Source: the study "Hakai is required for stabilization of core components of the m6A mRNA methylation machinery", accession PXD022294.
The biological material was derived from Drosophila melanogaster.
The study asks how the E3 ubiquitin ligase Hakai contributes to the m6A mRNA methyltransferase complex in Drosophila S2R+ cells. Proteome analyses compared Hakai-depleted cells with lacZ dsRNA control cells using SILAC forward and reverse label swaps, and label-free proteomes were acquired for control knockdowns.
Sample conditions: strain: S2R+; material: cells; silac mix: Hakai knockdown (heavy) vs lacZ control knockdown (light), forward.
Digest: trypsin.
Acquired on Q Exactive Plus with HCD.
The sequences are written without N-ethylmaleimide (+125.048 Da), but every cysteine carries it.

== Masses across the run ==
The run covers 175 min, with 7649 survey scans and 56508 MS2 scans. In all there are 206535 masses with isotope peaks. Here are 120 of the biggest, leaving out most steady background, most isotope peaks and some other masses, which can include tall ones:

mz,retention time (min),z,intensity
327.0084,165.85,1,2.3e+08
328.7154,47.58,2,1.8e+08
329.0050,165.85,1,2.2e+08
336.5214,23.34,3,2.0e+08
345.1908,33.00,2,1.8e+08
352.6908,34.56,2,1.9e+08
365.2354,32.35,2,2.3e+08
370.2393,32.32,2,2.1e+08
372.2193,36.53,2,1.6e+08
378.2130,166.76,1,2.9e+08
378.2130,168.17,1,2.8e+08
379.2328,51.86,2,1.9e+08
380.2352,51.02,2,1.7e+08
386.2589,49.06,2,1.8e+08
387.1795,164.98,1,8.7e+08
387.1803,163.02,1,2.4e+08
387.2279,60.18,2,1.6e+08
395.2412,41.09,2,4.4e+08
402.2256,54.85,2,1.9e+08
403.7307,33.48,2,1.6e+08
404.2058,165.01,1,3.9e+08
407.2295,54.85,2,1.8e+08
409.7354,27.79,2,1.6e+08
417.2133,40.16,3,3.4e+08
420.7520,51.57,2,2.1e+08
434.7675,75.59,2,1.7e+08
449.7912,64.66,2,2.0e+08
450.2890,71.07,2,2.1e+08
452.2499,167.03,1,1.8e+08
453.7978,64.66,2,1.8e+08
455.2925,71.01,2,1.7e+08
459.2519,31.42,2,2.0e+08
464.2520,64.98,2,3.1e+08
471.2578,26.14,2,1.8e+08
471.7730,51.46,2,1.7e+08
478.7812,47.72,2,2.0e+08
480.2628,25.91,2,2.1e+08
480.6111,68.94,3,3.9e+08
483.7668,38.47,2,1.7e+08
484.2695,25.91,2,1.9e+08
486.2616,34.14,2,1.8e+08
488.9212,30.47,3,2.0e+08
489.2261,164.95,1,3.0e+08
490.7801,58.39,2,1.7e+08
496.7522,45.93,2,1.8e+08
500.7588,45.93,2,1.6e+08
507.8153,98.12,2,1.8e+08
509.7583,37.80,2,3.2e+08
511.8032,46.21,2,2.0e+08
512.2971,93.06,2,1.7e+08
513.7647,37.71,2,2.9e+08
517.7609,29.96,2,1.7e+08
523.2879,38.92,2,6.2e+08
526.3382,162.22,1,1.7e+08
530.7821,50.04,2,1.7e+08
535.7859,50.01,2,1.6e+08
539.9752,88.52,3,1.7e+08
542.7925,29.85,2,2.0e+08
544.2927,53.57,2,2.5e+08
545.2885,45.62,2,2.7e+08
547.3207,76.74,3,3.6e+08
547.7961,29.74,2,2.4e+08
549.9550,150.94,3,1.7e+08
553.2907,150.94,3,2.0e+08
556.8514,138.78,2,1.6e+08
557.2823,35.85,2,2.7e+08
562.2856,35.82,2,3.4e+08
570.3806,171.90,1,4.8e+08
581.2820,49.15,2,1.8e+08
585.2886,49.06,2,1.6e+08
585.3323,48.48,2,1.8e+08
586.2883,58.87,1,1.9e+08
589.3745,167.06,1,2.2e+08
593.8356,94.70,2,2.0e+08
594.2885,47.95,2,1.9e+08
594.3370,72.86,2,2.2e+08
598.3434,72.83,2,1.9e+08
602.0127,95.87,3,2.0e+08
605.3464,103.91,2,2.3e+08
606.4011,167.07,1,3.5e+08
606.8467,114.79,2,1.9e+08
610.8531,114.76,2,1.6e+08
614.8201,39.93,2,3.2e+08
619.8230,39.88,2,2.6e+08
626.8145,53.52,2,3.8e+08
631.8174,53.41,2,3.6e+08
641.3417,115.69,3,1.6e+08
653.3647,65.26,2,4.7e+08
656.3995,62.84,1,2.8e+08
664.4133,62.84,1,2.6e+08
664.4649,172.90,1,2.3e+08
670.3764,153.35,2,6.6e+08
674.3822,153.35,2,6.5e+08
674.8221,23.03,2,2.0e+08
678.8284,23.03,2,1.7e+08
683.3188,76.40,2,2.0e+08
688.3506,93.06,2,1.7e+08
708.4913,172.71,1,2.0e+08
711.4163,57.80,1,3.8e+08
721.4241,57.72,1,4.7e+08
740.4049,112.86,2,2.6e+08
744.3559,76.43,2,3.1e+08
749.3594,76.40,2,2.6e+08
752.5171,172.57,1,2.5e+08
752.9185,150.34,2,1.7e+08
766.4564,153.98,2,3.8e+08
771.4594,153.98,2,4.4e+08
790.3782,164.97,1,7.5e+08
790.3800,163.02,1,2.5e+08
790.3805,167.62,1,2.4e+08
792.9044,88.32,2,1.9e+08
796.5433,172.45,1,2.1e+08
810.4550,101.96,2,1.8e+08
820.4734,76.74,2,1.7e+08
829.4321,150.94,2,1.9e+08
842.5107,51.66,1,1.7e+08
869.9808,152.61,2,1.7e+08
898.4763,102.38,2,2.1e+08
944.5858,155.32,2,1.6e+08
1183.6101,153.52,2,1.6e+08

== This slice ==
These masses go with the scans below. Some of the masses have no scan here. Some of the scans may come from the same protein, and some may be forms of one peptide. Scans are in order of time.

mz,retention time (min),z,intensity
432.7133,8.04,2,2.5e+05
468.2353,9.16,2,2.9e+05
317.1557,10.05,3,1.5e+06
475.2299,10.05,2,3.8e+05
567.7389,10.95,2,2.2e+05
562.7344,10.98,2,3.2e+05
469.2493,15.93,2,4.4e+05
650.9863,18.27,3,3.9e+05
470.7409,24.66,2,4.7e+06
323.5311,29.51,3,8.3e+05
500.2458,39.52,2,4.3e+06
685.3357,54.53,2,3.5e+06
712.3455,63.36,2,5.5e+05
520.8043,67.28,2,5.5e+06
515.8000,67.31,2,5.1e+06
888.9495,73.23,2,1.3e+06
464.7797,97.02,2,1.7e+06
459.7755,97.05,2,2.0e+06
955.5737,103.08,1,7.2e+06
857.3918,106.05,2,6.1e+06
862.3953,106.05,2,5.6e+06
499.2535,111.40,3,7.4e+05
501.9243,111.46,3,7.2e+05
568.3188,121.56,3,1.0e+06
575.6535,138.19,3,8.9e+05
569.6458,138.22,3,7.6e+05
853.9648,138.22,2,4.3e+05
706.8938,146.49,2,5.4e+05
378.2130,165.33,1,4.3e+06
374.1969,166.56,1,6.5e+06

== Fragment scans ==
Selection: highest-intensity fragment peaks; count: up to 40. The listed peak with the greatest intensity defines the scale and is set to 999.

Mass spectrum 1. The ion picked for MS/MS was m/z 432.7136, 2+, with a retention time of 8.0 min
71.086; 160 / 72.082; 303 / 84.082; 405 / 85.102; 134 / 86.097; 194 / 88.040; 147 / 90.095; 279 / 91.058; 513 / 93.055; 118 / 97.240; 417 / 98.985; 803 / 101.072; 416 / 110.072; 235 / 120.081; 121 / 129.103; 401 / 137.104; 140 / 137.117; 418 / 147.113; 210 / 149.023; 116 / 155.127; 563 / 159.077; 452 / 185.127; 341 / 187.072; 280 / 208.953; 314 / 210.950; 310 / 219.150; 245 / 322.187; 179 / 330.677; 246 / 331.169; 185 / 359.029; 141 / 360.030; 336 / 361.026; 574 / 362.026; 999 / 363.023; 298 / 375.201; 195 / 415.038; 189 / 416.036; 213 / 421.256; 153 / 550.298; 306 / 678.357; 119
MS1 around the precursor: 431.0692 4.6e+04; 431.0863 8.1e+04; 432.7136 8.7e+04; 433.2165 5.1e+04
What each peak is:
185.127 → y1
322.187 → y2
421.256 → y3
550.298 → y4
678.357 → y5
375.201 → y6^2+
187.072 → b2
330.677 → y5-H2O^2+
331.169 → y5-NH3^2+
88.040 → a1
159.077 → a2
72.082 → immonium V
101.072 → immonium Q
110.072 → immonium H
Interpretation: DAQEVHR[Label:13C(6)15N(4)], 99%

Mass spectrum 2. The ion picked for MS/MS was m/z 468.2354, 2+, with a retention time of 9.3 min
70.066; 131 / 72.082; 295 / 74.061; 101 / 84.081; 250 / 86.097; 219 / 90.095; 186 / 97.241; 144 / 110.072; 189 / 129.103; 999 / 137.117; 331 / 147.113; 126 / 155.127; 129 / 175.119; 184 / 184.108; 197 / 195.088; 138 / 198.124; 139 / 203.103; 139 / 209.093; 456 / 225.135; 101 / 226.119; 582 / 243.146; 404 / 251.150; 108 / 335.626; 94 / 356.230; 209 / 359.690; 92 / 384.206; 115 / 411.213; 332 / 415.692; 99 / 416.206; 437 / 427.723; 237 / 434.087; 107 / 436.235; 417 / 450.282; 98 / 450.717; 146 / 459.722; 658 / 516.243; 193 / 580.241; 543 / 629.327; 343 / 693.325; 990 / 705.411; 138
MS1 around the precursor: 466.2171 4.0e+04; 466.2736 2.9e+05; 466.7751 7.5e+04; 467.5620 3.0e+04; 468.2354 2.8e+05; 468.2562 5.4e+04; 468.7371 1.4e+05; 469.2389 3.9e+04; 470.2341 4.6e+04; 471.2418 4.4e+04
What each peak is:
175.119 → y1
580.241 → y4
693.325 → y5
411.213 → y6^2+
243.146 → b2
356.230 → b3
516.243 → y4-CH4SO
629.327 → y5-CH4SO
225.135 → b2-H2O
226.119 → b2-NH3
436.235 → prec-CH4SO^2+
459.722 → prec-NH3^2+
84.081 → immonium K-NH3
86.097 → immonium L/I
Interpretation: NKIEM[Oxidation]ER, 98%

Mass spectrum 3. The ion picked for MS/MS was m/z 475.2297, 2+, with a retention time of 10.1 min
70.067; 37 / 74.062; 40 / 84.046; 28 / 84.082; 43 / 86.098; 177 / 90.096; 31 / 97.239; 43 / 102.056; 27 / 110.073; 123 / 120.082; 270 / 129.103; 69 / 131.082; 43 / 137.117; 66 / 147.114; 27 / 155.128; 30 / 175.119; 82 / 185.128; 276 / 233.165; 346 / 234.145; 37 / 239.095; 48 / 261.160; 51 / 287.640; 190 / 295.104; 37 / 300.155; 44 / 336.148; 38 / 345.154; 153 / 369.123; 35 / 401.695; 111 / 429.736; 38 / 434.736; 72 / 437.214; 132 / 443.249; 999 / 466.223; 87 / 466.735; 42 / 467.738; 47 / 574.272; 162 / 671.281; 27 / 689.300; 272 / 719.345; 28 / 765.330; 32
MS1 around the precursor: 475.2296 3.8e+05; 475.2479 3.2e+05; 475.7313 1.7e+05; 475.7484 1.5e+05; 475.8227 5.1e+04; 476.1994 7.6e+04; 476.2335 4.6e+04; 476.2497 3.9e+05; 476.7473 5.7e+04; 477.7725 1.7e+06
What each peak is:
185.128 → y1
300.155 → y2
437.214 → y3
574.272 → y4
287.640 → y4^2+
689.300 → y5
345.154 → y5^2+
401.695 → y6^2+
261.160 → b2
765.330 → b6
336.148 → y5-H2O^2+
233.165 → a2
466.223 → prec-H2O^2+
86.098 → immonium L/I
110.073 → immonium H
120.082 → immonium F
Interpretation: FIDHHDR[Label:13C(6)15N(4)], 99%

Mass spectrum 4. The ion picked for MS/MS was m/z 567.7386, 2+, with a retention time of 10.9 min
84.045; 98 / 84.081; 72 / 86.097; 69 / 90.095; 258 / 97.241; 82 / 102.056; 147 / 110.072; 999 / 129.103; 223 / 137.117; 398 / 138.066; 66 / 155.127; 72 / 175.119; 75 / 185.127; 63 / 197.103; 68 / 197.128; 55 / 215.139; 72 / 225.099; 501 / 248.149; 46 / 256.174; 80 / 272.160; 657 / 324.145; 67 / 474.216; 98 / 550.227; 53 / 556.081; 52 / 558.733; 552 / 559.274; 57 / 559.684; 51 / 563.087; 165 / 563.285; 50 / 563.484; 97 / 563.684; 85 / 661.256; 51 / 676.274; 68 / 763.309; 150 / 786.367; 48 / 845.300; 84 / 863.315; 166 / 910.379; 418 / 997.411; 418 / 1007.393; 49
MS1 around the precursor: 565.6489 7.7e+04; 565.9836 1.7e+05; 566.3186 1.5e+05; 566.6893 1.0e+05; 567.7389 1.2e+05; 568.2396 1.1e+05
What each peak is:
185.127 → y1
272.160 → y2
474.216 → y4
676.274 → y6
763.309 → y7
910.379 → y8
997.411 → y9
225.099 → b2
661.256 → b6
863.315 → b8
845.300 → b8-H2O
197.103 → a2
558.733 → prec-H2O^2+
110.072 → immonium H
Interpretation: HSFSSDSDSR[Label:13C(6)15N(4)], 99%

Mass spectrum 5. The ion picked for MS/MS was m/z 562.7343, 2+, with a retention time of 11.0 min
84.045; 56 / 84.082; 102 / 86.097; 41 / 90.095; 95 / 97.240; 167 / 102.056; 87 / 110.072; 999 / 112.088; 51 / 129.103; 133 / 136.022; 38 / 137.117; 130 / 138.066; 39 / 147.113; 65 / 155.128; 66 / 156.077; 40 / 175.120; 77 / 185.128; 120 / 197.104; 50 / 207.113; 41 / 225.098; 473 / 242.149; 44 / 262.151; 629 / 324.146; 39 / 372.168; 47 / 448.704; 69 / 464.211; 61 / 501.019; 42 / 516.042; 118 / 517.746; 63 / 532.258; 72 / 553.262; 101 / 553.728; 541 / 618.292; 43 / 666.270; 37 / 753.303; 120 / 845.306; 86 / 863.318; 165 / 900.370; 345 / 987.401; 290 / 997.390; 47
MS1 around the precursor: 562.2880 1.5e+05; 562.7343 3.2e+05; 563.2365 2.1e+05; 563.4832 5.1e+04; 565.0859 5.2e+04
Compared with scan 4, the neutral mass is about 10.01 Da lighter. Recurring here: scan 4's b2 and b8. Moved by the same mass: scan 4's y1 to 175.120, y2 to 262.151, y4 to 464.211, y6 to 666.270, y7 to 753.303.
What each peak is:
175.120 → y1
262.151 → y2
464.211 → y4
666.270 → y6
753.303 → y7
900.370 → y8
987.401 → y9
225.098 → b2
372.168 → b3
863.318 → b8
845.306 → b8-H2O
197.104 → a2
553.728 → prec-H2O^2+
110.072 → immonium H
112.088 → immonium R-NH3
Interpretation: HSFSSDSDSR, 99%

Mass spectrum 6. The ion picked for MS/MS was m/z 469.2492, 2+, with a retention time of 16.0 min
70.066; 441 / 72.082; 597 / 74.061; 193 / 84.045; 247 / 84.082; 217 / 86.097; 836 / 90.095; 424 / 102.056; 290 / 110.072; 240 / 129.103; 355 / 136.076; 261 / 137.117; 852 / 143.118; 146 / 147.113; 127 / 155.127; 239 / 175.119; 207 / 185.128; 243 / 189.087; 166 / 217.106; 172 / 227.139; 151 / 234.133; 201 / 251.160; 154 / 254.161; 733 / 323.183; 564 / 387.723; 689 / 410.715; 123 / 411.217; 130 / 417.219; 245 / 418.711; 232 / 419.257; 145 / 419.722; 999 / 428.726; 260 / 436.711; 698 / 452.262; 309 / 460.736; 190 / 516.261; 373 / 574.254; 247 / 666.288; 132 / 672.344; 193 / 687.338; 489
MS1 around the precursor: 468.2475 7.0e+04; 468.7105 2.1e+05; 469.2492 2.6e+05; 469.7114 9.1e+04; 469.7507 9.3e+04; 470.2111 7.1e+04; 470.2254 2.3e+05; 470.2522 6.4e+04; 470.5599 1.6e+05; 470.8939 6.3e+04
What each peak is:
185.128 → y1
574.254 → y4
687.338 → y5
251.160 → b2
234.133 → b2-NH3
460.736 → prec-NH3^2+
84.045 → immonium E-H2O
86.097 → immonium L/I
102.056 → immonium E
Interpretation: NK[Label:13C(6)15N(2)]IEMER[Label:13C(6)15N(4)], 55% / anything else, 45%

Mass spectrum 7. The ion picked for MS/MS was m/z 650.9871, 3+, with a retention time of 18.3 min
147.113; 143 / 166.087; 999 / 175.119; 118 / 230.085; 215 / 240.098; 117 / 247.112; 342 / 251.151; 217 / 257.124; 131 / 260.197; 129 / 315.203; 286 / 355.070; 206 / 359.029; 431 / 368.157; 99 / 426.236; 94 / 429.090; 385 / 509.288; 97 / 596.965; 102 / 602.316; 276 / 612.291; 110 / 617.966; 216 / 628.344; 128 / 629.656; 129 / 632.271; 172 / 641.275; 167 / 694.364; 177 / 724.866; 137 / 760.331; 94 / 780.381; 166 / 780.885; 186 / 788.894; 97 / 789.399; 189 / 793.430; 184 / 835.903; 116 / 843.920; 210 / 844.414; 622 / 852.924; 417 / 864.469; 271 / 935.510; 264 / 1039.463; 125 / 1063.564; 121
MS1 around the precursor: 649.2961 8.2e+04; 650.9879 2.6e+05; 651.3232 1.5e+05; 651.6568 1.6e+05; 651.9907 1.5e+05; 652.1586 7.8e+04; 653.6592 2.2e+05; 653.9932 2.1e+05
What each peak is:
147.113 → y1
315.203 → y3
694.364 → y6
793.430 → y7
864.469 → y8
935.510 → y9
1063.564 → y10
724.866 → y13^2+
788.894 → y14^2+
852.924 → y15^2+
617.966 → y16^3+
247.112 → b2
632.271 → b5
760.331 → b6
426.236 → y4-NH3
780.381 → y14-NH3^2+
843.920 → y15-H2O^2+
844.414 → y15-NH3^2+
629.656 → prec-CH4SO^3+
257.124 → QQ internal
780.885 → y14-NH3^2+ isotope
Interpretation: VM[Oxidation]QQEQQQAAVNHQPAK, 99%

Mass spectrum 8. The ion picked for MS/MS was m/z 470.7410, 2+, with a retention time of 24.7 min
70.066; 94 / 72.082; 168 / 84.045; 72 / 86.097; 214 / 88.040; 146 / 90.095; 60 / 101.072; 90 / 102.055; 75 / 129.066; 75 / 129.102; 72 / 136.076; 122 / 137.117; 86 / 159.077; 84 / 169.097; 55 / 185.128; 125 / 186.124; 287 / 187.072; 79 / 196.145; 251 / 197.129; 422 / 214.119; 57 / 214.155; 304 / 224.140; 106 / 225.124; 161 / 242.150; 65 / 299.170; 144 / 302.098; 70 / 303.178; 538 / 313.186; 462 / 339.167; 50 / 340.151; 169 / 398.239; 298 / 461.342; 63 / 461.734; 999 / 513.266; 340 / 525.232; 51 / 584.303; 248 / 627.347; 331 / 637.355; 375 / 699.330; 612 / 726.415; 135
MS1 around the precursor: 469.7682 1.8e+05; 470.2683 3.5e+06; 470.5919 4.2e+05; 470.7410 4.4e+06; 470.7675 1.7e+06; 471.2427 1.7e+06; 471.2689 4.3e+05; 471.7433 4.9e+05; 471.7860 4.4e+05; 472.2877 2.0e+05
What each peak is:
185.128 → y1
299.170 → y2
398.239 → y3
513.266 → y4
584.303 → y5
699.330 → y6
242.150 → b2
224.140 → b2-H2O
225.124 → b2-NH3
339.167 → b3-H2O
340.151 → b3-NH3
525.232 → b5-H2O
101.072 → a1
214.155 → a2
461.734 → prec-H2O^2+
159.077 → DA-CO internal
186.124 → VN-CO internal
187.072 → DA internal
214.119 → VN internal
302.098 → DAD internal
72.082 → immonium V
84.045 → immonium Q-NH3
86.097 → immonium L/I
88.040 → immonium D
Interpretation: QIDADVNR[Label:13C(6)15N(4)], 99%

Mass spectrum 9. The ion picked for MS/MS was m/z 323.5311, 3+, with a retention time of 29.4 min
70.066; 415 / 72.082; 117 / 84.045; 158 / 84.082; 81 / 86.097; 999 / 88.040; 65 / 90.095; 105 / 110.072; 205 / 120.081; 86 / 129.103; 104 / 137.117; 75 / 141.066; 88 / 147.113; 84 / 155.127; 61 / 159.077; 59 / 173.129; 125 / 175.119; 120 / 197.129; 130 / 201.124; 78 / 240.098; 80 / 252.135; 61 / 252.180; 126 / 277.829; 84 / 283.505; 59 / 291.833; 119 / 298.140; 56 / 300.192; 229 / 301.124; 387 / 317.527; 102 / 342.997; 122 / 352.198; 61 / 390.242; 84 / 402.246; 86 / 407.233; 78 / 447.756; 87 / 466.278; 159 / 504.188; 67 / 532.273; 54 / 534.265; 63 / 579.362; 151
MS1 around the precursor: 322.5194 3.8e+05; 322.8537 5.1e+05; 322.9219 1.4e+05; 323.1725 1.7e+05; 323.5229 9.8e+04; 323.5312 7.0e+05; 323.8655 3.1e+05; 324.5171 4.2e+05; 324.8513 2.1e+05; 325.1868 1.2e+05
What each peak is:
155.127 → y1
252.180 → y2
300.192 → y5^2+
137.117 → y1-H2O
240.098 → b2-NH3
352.198 → b3-H2O
317.527 → prec-H2O^3+
70.066 → immonium P
84.045 → immonium Q-NH3
86.097 → immonium L/I
110.072 → immonium H
Interpretation: QQLPLHPK[Label:13C(6)15N(2)], 30% / anything else, 70%

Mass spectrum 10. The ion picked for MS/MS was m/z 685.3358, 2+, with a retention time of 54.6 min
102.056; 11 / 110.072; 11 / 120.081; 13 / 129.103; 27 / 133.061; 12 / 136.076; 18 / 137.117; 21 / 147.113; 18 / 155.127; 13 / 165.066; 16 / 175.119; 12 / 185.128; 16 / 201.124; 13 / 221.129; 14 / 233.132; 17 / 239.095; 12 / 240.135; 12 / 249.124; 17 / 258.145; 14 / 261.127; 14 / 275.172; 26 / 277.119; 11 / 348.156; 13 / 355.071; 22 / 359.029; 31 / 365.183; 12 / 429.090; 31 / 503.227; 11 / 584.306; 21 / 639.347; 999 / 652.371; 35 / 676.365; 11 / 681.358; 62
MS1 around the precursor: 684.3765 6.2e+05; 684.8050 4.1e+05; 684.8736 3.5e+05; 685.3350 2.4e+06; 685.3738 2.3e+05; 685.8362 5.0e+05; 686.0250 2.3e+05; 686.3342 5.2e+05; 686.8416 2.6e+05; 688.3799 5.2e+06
What each peak is:
147.113 → y1
584.306 → y5
681.358 → y6
261.127 → b2
503.227 → b4
129.103 → y1-H2O
233.132 → a2
Interpretation: M[Oxidation]LNQWPPPQDK, 90%

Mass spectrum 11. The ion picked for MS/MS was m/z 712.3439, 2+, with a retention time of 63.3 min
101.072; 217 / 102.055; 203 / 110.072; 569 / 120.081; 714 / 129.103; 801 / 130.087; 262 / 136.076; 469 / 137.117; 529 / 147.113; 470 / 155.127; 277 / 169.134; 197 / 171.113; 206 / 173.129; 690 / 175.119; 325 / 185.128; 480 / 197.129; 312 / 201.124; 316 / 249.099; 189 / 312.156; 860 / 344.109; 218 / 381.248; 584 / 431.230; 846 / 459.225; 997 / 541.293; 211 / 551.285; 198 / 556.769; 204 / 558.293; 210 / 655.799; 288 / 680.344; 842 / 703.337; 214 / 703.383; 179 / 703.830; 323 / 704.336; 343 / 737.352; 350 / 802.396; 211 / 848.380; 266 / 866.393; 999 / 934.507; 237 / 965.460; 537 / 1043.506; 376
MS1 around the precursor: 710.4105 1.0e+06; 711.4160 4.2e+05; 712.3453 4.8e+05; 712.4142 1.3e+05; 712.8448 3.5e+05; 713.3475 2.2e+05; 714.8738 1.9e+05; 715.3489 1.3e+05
What each peak is:
147.113 → y1
551.285 → y4
737.352 → y6
866.393 → y7
965.460 → y8
556.769 → y9^2+
197.129 → b2
312.156 → b3
459.225 → b4
558.293 → b5
129.103 → y1-H2O
130.087 → y1-NH3
802.396 → y7-CH4SO
848.380 → y7-H2O
169.134 → a2
431.230 → a4
680.344 → prec-CH4SO^2+
703.337 → prec-H2O^2+
703.830 → prec-NH3^2+
102.055 → immonium E
120.081 → immonium F
704.336 → prec-NH3^2+ isotope
Interpretation: [Delta:H(2)C(2)]-LGDFVEADM[Oxidation]EKK, 70% / anything else, 30%

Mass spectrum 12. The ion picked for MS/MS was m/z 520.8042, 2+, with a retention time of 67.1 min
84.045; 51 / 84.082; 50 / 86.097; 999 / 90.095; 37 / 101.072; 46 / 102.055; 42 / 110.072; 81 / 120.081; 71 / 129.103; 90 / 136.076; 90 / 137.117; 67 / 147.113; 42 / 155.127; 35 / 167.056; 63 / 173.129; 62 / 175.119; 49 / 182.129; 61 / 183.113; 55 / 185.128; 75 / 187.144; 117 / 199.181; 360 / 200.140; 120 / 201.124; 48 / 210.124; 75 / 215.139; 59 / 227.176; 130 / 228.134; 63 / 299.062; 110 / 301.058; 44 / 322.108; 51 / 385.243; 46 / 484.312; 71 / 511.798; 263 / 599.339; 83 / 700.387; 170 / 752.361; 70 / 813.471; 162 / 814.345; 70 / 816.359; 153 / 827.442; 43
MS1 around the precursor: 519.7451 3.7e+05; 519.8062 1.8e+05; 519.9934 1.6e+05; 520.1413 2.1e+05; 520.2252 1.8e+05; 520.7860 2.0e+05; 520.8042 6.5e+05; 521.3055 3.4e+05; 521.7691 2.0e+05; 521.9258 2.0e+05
What each peak is:
185.128 → y1
385.243 → y3
484.312 → y4
599.339 → y5
700.387 → y6
813.471 → y7
228.134 → b2
210.124 → b2-H2O
101.072 → a1
200.140 → a2
511.798 → prec-H2O^2+
173.129 → IS-CO internal
183.113 → IS-H2O internal
187.144 → IT-CO internal
201.124 → IS internal
215.139 → IT internal
84.045 → immonium Q-NH3
86.097 → immonium L/I
Interpretation: QVITDVISR[Label:13C(6)15N(4)], 99%

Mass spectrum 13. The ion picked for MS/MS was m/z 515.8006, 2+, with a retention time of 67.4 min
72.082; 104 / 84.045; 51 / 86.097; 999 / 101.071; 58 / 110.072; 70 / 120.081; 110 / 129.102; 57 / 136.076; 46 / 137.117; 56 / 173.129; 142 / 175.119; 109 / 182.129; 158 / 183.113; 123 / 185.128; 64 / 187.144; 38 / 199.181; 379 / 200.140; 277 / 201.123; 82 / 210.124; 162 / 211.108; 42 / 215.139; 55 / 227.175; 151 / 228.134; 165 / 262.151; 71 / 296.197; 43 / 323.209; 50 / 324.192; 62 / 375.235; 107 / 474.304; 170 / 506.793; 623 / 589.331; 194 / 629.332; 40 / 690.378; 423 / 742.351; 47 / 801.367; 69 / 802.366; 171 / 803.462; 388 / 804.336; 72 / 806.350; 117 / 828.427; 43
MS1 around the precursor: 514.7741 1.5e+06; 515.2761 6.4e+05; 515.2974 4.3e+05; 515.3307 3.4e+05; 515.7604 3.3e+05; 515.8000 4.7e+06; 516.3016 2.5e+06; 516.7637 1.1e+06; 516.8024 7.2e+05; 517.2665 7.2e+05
Compared with scan 12, this peptide measures about 10.01 Da lighter. The peaks in common include scan 12's b2. Shifted by that mass: scan 12's y1 to 175.119, y3 to 375.235, y4 to 474.304, y5 to 589.331, y6 to 690.378.
What each peak is:
175.119 → y1
262.151 → y2
375.235 → y3
474.304 → y4
589.331 → y5
690.378 → y6
803.462 → y7
228.134 → b2
210.124 → b2-H2O
211.108 → b2-NH3
323.209 → b3-H2O
324.192 → b3-NH3
101.071 → a1
200.140 → a2
506.793 → prec-H2O^2+
173.129 → IS-CO internal
183.113 → IS-H2O internal
187.144 → IT-CO internal
201.123 → IS internal
215.139 → IT internal
72.082 → immonium V
84.045 → immonium Q-NH3
86.097 → immonium L/I
Interpretation: QVITDVISR, 99%

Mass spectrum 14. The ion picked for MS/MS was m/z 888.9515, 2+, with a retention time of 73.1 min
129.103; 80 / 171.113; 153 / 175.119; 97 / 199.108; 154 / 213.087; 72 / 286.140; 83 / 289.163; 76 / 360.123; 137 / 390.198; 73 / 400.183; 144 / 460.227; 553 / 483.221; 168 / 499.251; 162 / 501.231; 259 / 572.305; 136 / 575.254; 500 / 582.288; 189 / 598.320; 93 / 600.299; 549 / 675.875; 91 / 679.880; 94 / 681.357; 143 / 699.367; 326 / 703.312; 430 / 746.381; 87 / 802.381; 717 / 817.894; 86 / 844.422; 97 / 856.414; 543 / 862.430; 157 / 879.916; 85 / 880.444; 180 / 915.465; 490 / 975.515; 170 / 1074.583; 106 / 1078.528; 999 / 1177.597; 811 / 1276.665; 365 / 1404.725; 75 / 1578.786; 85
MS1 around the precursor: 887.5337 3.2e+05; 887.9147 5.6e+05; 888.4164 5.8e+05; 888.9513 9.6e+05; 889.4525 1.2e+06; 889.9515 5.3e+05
What each peak is:
175.119 → y1
289.163 → y3
460.227 → y6
575.254 → y7
703.312 → y8
802.381 → y9
915.465 → y10
1078.528 → y11
1177.597 → y12
1276.665 → y13
1404.725 → y14
746.381 → y15^2+
1578.786 → y16
199.108 → b2
286.140 → b3
501.231 → b5
600.299 → b6
699.367 → b7
862.430 → b8
975.515 → b9
1074.583 → b10
483.221 → b5-H2O
582.288 → b6-H2O
681.357 → b7-H2O
844.422 → b8-H2O
171.113 → a2
572.305 → a6
400.183 → PSSQ internal
499.251 → PSSQV internal
598.320 → PSSQVV internal
Interpretation: TPSSQVVYIVQN[Deamidated]GGGGGR, 99%

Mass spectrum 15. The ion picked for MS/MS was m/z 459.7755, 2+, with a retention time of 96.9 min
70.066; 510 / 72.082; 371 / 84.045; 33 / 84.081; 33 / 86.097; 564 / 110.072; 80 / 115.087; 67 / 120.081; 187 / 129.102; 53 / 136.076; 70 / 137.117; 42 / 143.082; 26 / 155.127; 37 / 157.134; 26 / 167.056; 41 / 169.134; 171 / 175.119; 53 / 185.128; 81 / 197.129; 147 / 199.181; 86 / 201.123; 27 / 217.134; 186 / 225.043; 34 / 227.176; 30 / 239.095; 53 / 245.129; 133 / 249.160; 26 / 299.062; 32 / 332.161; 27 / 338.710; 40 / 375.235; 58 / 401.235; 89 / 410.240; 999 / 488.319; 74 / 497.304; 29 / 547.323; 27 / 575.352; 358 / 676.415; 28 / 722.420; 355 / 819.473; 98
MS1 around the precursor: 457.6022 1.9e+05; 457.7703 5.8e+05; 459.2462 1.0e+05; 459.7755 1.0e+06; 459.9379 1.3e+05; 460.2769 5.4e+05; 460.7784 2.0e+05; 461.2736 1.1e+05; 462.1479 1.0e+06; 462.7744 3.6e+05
What each peak is:
175.119 → y1
375.235 → y3
488.319 → y4
575.352 → y5
722.420 → y6
819.473 → y7
410.240 → y7^2+
197.129 → b2
401.235 → y7-H2O^2+
169.134 → a2
201.123 → SL internal
217.134 → PF-CO internal
245.129 → PF internal
332.161 → PFS internal
70.066 → immonium P
72.082 → immonium V
86.097 → immonium L/I
120.081 → immonium F
Interpretation: VPFSLSLR, 99%

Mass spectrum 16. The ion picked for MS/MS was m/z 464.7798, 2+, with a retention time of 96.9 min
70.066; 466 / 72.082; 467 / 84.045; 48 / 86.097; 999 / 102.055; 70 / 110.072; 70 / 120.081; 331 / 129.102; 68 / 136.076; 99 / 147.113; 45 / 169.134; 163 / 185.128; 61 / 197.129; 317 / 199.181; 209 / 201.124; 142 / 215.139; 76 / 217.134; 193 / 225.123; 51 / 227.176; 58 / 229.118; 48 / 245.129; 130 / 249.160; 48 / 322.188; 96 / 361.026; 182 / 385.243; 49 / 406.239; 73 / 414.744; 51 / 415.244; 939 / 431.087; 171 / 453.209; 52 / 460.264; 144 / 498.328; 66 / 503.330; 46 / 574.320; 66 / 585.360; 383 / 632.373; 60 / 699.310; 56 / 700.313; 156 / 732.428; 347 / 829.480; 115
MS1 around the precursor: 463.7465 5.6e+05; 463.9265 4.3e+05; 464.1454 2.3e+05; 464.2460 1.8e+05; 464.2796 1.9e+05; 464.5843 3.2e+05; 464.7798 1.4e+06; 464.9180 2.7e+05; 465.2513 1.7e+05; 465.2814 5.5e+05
Against scan 15, the neutral mass is about 10.01 Da heavier. Recurring here: scan 15's b2. Shifted by that mass: that scan's y1 to 185.128, y3 to 385.243, y4 to 498.328, y5 to 585.360, y6 to 732.428.
What each peak is:
185.128 → y1
385.243 → y3
498.328 → y4
585.360 → y5
732.428 → y6
829.480 → y7
415.244 → y7^2+
197.129 → b2
406.239 → y7-H2O^2+
169.134 → a2
201.124 → SL internal
217.134 → PF-CO internal
245.129 → PF internal
70.066 → immonium P
72.082 → immonium V
86.097 → immonium L/I
120.081 → immonium F
Interpretation: VPFSLSLR[Label:13C(6)15N(4)], 99%

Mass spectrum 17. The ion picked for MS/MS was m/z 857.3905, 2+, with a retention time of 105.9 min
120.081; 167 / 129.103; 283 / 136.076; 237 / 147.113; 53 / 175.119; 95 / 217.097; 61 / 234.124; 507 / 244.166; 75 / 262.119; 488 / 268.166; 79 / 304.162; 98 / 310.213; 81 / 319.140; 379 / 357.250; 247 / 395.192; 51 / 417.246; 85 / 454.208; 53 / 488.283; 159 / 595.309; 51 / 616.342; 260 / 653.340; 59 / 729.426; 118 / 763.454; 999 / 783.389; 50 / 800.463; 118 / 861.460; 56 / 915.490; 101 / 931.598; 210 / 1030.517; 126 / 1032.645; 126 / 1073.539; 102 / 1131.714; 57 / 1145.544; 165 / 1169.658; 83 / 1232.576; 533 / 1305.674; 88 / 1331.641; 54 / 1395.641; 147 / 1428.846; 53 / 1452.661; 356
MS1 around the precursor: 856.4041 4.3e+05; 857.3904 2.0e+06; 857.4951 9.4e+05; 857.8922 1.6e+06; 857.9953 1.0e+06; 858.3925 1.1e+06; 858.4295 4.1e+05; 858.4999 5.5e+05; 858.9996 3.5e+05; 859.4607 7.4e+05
What each peak is:
175.119 → y1
304.162 → y2
417.246 → y3
488.283 → y4
616.342 → y5
729.426 → y6
800.463 → y7
915.490 → y8
1030.517 → y9
1145.544 → y10
1232.576 → y11
1395.641 → y12
1452.661 → y13
262.119 → b2
319.140 → b3
234.124 → a2
120.081 → immonium F
136.076 → immonium Y
Interpretation: NFGYSDDDAIQALER, 99%
Probably co-isolated: TSPPAEVTPPAPVIPLK (2+), giving y1 147.113, y3 357.250, b8 783.389, y9 931.598, y10 1032.645, y11 1131.714, y14 1428.846

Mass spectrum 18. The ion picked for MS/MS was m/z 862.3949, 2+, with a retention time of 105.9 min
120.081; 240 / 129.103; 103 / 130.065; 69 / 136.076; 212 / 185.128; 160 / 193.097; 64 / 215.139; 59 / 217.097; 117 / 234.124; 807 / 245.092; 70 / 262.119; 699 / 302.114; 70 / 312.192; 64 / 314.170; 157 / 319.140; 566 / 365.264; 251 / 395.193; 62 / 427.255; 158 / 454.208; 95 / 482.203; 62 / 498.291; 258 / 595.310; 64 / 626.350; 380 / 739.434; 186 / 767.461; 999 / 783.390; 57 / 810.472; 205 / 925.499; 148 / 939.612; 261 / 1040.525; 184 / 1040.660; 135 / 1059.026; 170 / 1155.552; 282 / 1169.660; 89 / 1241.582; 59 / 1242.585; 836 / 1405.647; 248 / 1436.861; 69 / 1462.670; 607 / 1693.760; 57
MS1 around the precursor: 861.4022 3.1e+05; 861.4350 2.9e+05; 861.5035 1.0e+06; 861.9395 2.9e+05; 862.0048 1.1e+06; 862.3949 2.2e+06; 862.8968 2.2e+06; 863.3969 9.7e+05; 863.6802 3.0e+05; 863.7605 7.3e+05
Against scan 17, the neutral mass is about 10.01 Da heavier. Recurring here: that scan's b2 and b3. Shifted by that mass: that scan's y1 to 185.128, y2 to 314.170, y3 to 427.255, y4 to 498.291, y5 to 626.350.
What each peak is:
185.128 → y1
314.170 → y2
427.255 → y3
498.291 → y4
626.350 → y5
739.434 → y6
810.472 → y7
925.499 → y8
1040.525 → y9
1155.552 → y10
1242.585 → y11
1405.647 → y12
1462.670 → y13
262.119 → b2
319.140 → b3
482.203 → b4
245.092 → b2-NH3
302.114 → b3-NH3
234.124 → a2
454.208 → a4
120.081 → immonium F
136.076 → immonium Y
Interpretation: NFGYSDDDAIQALER[Label:13C(6)15N(4)], 99%

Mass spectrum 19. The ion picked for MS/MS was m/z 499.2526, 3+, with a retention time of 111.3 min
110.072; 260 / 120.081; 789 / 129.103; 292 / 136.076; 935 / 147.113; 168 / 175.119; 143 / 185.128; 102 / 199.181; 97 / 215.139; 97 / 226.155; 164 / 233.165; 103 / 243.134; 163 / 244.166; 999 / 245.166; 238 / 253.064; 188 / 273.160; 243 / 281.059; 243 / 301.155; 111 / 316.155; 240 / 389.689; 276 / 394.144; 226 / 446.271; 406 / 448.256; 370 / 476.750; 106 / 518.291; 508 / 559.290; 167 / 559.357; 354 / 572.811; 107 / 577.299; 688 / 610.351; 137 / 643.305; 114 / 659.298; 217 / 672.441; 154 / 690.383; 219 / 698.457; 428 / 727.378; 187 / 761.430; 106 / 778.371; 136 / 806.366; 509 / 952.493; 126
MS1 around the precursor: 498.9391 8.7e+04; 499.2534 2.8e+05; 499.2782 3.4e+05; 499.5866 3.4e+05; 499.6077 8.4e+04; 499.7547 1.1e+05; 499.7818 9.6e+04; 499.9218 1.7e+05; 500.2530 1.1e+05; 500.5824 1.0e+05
What each peak is:
147.113 → y1
244.166 → y2
448.256 → y4
577.299 → y5
690.383 → y6
572.811 → y10^2+
659.298 → b6
806.366 → b7
129.103 → y1-H2O
226.155 → y2-H2O
559.290 → y5-H2O
778.371 → a7
215.139 → IE-CO internal
243.134 → IE internal
110.072 → immonium H
120.081 → immonium F
136.076 → immonium Y
Interpretation: YGMHGLFIEGFPK, 99%

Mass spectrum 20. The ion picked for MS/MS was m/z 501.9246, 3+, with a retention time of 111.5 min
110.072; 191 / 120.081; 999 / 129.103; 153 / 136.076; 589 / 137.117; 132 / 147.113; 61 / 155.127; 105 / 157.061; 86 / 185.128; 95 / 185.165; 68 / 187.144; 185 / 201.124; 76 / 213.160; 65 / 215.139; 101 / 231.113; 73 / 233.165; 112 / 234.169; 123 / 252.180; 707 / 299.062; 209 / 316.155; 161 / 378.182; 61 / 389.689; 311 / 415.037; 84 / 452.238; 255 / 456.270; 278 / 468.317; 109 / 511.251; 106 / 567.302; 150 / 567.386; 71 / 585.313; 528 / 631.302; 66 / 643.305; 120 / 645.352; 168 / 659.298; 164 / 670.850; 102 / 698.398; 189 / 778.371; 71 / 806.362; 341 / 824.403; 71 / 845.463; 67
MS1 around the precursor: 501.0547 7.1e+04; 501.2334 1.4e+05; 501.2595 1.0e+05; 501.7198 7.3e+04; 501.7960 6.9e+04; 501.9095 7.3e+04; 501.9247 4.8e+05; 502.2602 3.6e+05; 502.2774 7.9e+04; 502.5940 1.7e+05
Compared with scan 19, this peptide measures about 8.02 Da heavier. The peaks in common include scan 19's b6 and b7. Moved by the same mass: that scan's y1 to 155.127, y2 to 252.180, y4 to 456.270, y5 to 585.313, y6 to 698.398.
What each peak is:
155.127 → y1
252.180 → y2
456.270 → y4
585.313 → y5
698.398 → y6
845.463 → y7
670.850 → y12^2+
659.298 → b6
806.362 → b7
137.117 → y1-H2O
234.169 → y2-H2O
567.302 → y5-H2O
631.302 → a6
778.371 → a7
110.072 → immonium H
120.081 → immonium F
136.076 → immonium Y
Interpretation: YGMHGLFIEGFPK[Label:13C(6)15N(2)], 99%

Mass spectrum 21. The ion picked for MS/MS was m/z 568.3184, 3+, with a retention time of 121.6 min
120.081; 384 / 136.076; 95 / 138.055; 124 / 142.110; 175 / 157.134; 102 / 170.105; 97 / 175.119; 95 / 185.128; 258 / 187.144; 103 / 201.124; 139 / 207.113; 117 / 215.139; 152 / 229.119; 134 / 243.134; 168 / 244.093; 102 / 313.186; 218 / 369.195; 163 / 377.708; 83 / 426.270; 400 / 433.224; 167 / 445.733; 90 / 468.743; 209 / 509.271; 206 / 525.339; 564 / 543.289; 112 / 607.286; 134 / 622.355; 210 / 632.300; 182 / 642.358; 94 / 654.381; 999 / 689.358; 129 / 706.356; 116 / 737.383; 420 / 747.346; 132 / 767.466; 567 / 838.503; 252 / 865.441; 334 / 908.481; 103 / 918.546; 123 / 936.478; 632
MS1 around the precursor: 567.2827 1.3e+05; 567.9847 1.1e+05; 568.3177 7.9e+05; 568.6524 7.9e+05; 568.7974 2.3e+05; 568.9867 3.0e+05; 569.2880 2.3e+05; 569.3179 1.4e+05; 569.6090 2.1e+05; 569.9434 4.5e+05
What each peak is:
185.128 → y1
313.186 → y2
426.270 → y3
525.339 → y4
654.381 → y5
767.466 → y6
838.503 → y7
509.271 → b4
622.355 → b5
737.383 → b6
369.195 → b6^2+
865.441 → b7
433.224 → b7^2+
936.478 → b8
468.743 → b8^2+
908.481 → a8
201.124 → ID-CO internal
215.139 → LE-CO internal
229.119 → ID internal
243.134 → LE internal
244.093 → DQ internal
Interpretation: NR[Label:13C(6)15N(4)]IDLDQALEVLQR[Label:13C(6)15N(4)], 99%

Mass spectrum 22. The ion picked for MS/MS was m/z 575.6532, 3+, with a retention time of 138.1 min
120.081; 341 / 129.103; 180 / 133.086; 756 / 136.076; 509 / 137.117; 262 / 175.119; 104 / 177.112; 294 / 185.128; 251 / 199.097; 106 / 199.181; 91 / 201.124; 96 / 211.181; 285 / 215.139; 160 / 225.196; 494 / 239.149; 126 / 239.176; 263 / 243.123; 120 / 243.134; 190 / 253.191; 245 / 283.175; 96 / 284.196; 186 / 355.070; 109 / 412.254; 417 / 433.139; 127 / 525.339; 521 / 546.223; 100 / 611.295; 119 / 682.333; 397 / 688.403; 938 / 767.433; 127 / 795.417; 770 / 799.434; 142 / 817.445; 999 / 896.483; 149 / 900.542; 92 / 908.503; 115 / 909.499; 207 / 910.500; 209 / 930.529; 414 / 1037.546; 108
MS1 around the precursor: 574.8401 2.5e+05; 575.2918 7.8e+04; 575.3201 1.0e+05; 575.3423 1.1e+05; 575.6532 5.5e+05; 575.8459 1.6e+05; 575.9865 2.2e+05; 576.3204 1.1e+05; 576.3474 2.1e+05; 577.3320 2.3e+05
What each peak is:
185.128 → y1
284.196 → y2
412.254 → y3
525.339 → y4
688.403 → y5
817.445 → y6
930.529 → y7
611.295 → b5
682.333 → b6
795.417 → b7
908.503 → b8
1037.546 → b9
799.434 → y6-H2O
215.139 → IE-CO internal
243.134 → IE internal
433.139 → DMDA internal
136.076 → immonium Y
Interpretation: LK[Label:13C(6)15N(2)]DMDAIIEYLQVR[Label:13C(6)15N(4)], 99%

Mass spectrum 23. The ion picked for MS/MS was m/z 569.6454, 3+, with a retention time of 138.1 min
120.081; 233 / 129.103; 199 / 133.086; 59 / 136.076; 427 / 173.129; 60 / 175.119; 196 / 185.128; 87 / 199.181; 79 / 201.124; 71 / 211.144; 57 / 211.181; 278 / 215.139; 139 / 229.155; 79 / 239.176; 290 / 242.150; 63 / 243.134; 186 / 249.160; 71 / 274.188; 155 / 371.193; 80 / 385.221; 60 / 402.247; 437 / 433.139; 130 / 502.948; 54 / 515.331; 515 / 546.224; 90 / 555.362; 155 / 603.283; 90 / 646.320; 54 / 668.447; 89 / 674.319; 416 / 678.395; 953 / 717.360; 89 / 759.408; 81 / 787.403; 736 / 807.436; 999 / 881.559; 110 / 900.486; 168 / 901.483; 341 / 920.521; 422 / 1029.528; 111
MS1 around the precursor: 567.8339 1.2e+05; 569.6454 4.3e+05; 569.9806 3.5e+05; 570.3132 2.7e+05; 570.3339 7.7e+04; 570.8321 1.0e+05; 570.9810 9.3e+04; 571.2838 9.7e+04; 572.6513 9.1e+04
What each peak is:
175.119 → y1
274.188 → y2
402.247 → y3
515.331 → y4
678.395 → y5
807.436 → y6
920.521 → y7
603.283 → b5
674.319 → b6
787.403 → b7
900.486 → b8
1029.528 → b9
385.221 → y3-NH3
646.320 → a6
759.408 → a7
185.128 → AI internal
215.139 → IE-CO internal
242.150 → LQ internal
243.134 → IE internal
433.139 → DMDA internal
136.076 → immonium Y
Interpretation: LKDMDAIIEYLQVR, 99%

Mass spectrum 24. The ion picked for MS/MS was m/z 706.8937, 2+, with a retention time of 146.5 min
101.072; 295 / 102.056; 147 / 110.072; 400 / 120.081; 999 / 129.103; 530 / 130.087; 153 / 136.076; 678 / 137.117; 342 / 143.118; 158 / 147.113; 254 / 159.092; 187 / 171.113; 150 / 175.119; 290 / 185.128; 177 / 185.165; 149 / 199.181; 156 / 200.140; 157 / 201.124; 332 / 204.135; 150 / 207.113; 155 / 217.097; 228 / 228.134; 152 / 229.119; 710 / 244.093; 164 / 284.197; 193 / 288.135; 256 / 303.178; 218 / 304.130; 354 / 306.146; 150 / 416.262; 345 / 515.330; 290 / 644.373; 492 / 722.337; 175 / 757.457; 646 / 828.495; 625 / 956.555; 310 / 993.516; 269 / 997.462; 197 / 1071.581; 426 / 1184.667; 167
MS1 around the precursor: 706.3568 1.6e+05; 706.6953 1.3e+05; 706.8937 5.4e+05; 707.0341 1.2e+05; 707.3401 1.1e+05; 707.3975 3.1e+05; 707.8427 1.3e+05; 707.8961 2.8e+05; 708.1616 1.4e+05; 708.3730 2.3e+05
What each peak is:
175.119 → y1
303.178 → y2
416.262 → y3
515.330 → y4
644.373 → y5
757.457 → y6
828.495 → y7
956.555 → y8
1071.581 → y9
1184.667 → y10
229.119 → b2
201.124 → a2
101.072 → immonium Q
102.056 → immonium E
Interpretation: IDLDQALEVLQR, 99%

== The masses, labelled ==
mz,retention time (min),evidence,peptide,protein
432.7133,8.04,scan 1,DAQEVHR[Label:13C(6)15N(4)],RN-tre
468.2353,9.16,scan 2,NKIEM[Oxidation]ER,RN-tre
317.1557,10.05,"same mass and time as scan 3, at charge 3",FIDHHDR[Label:13C(6)15N(4)],RN-tre
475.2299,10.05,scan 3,FIDHHDR[Label:13C(6)15N(4)],RN-tre
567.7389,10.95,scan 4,HSFSSDSDSR[Label:13C(6)15N(4)],RN-tre
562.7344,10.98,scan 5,HSFSSDSDSR,RN-tre
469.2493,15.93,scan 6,NK[Label:13C(6)15N(2)]IEMER[Label:13C(6)15N(4)] (uncertain),"RN-tre, if the peptide is right"
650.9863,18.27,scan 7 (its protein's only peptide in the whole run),VM[Oxidation]QQEQQQAAVNHQPAK,LP09875p (Q9W3B8) (rests on one peptide)
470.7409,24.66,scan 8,QIDADVNR[Label:13C(6)15N(4)],RN-tre
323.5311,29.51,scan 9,QQLPLHPK[Label:13C(6)15N(2)] (only a guess),"RN-tre, if the peptide is right"
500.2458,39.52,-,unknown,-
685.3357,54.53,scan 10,M[Oxidation]LNQWPPPQDK,RN-tre
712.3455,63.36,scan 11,[Delta:H(2)C(2)]-LGDFVEADM[Oxidation]EKK (uncertain),"RN-tre, if the peptide is right"
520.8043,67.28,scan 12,QVITDVISR[Label:13C(6)15N(4)],RN-tre
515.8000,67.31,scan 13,QVITDVISR,RN-tre
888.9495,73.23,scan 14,TPSSQVVYIVQN[Deamidated]GGGGGR,RN-tre
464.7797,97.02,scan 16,VPFSLSLR[Label:13C(6)15N(4)],RN-tre
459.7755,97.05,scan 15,VPFSLSLR,RN-tre
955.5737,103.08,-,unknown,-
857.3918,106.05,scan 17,NFGYSDDDAIQALER,RN-tre
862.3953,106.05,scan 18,NFGYSDDDAIQALER[Label:13C(6)15N(4)],RN-tre
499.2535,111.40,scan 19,YGMHGLFIEGFPK,RN-tre
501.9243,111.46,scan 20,YGMHGLFIEGFPK[Label:13C(6)15N(2)],RN-tre
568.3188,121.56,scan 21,NR[Label:13C(6)15N(4)]IDLDQALEVLQR[Label:13C(6)15N(4)],RN-tre
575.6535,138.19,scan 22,LK[Label:13C(6)15N(2)]DMDAIIEYLQVR[Label:13C(6)15N(4)],RN-tre
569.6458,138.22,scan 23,LKDMDAIIEYLQVR,RN-tre
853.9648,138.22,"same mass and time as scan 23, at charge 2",LKDMDAIIEYLQVR,RN-tre
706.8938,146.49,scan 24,IDLDQALEVLQR,RN-tre
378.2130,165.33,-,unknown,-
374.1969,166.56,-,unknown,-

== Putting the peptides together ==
- Scans 1, 2, 3, 4, 5, 8, 10, 12, 13, 14, 15, 16, 17, 18, 19, 20, 21, 22, 23 and 24: 14 peptides of Related to the N terminus of tre oncogene, isoform A (RN-tre, A1Z9K4). These scans cover residues 65-78, 85-95, 146-153, 221-233, 237-243, 279-286, 317-330, 334-348, 399-407, 498-521 and 530-547 of its 571 residues. Scans 6, 9 and 11 may belong here too.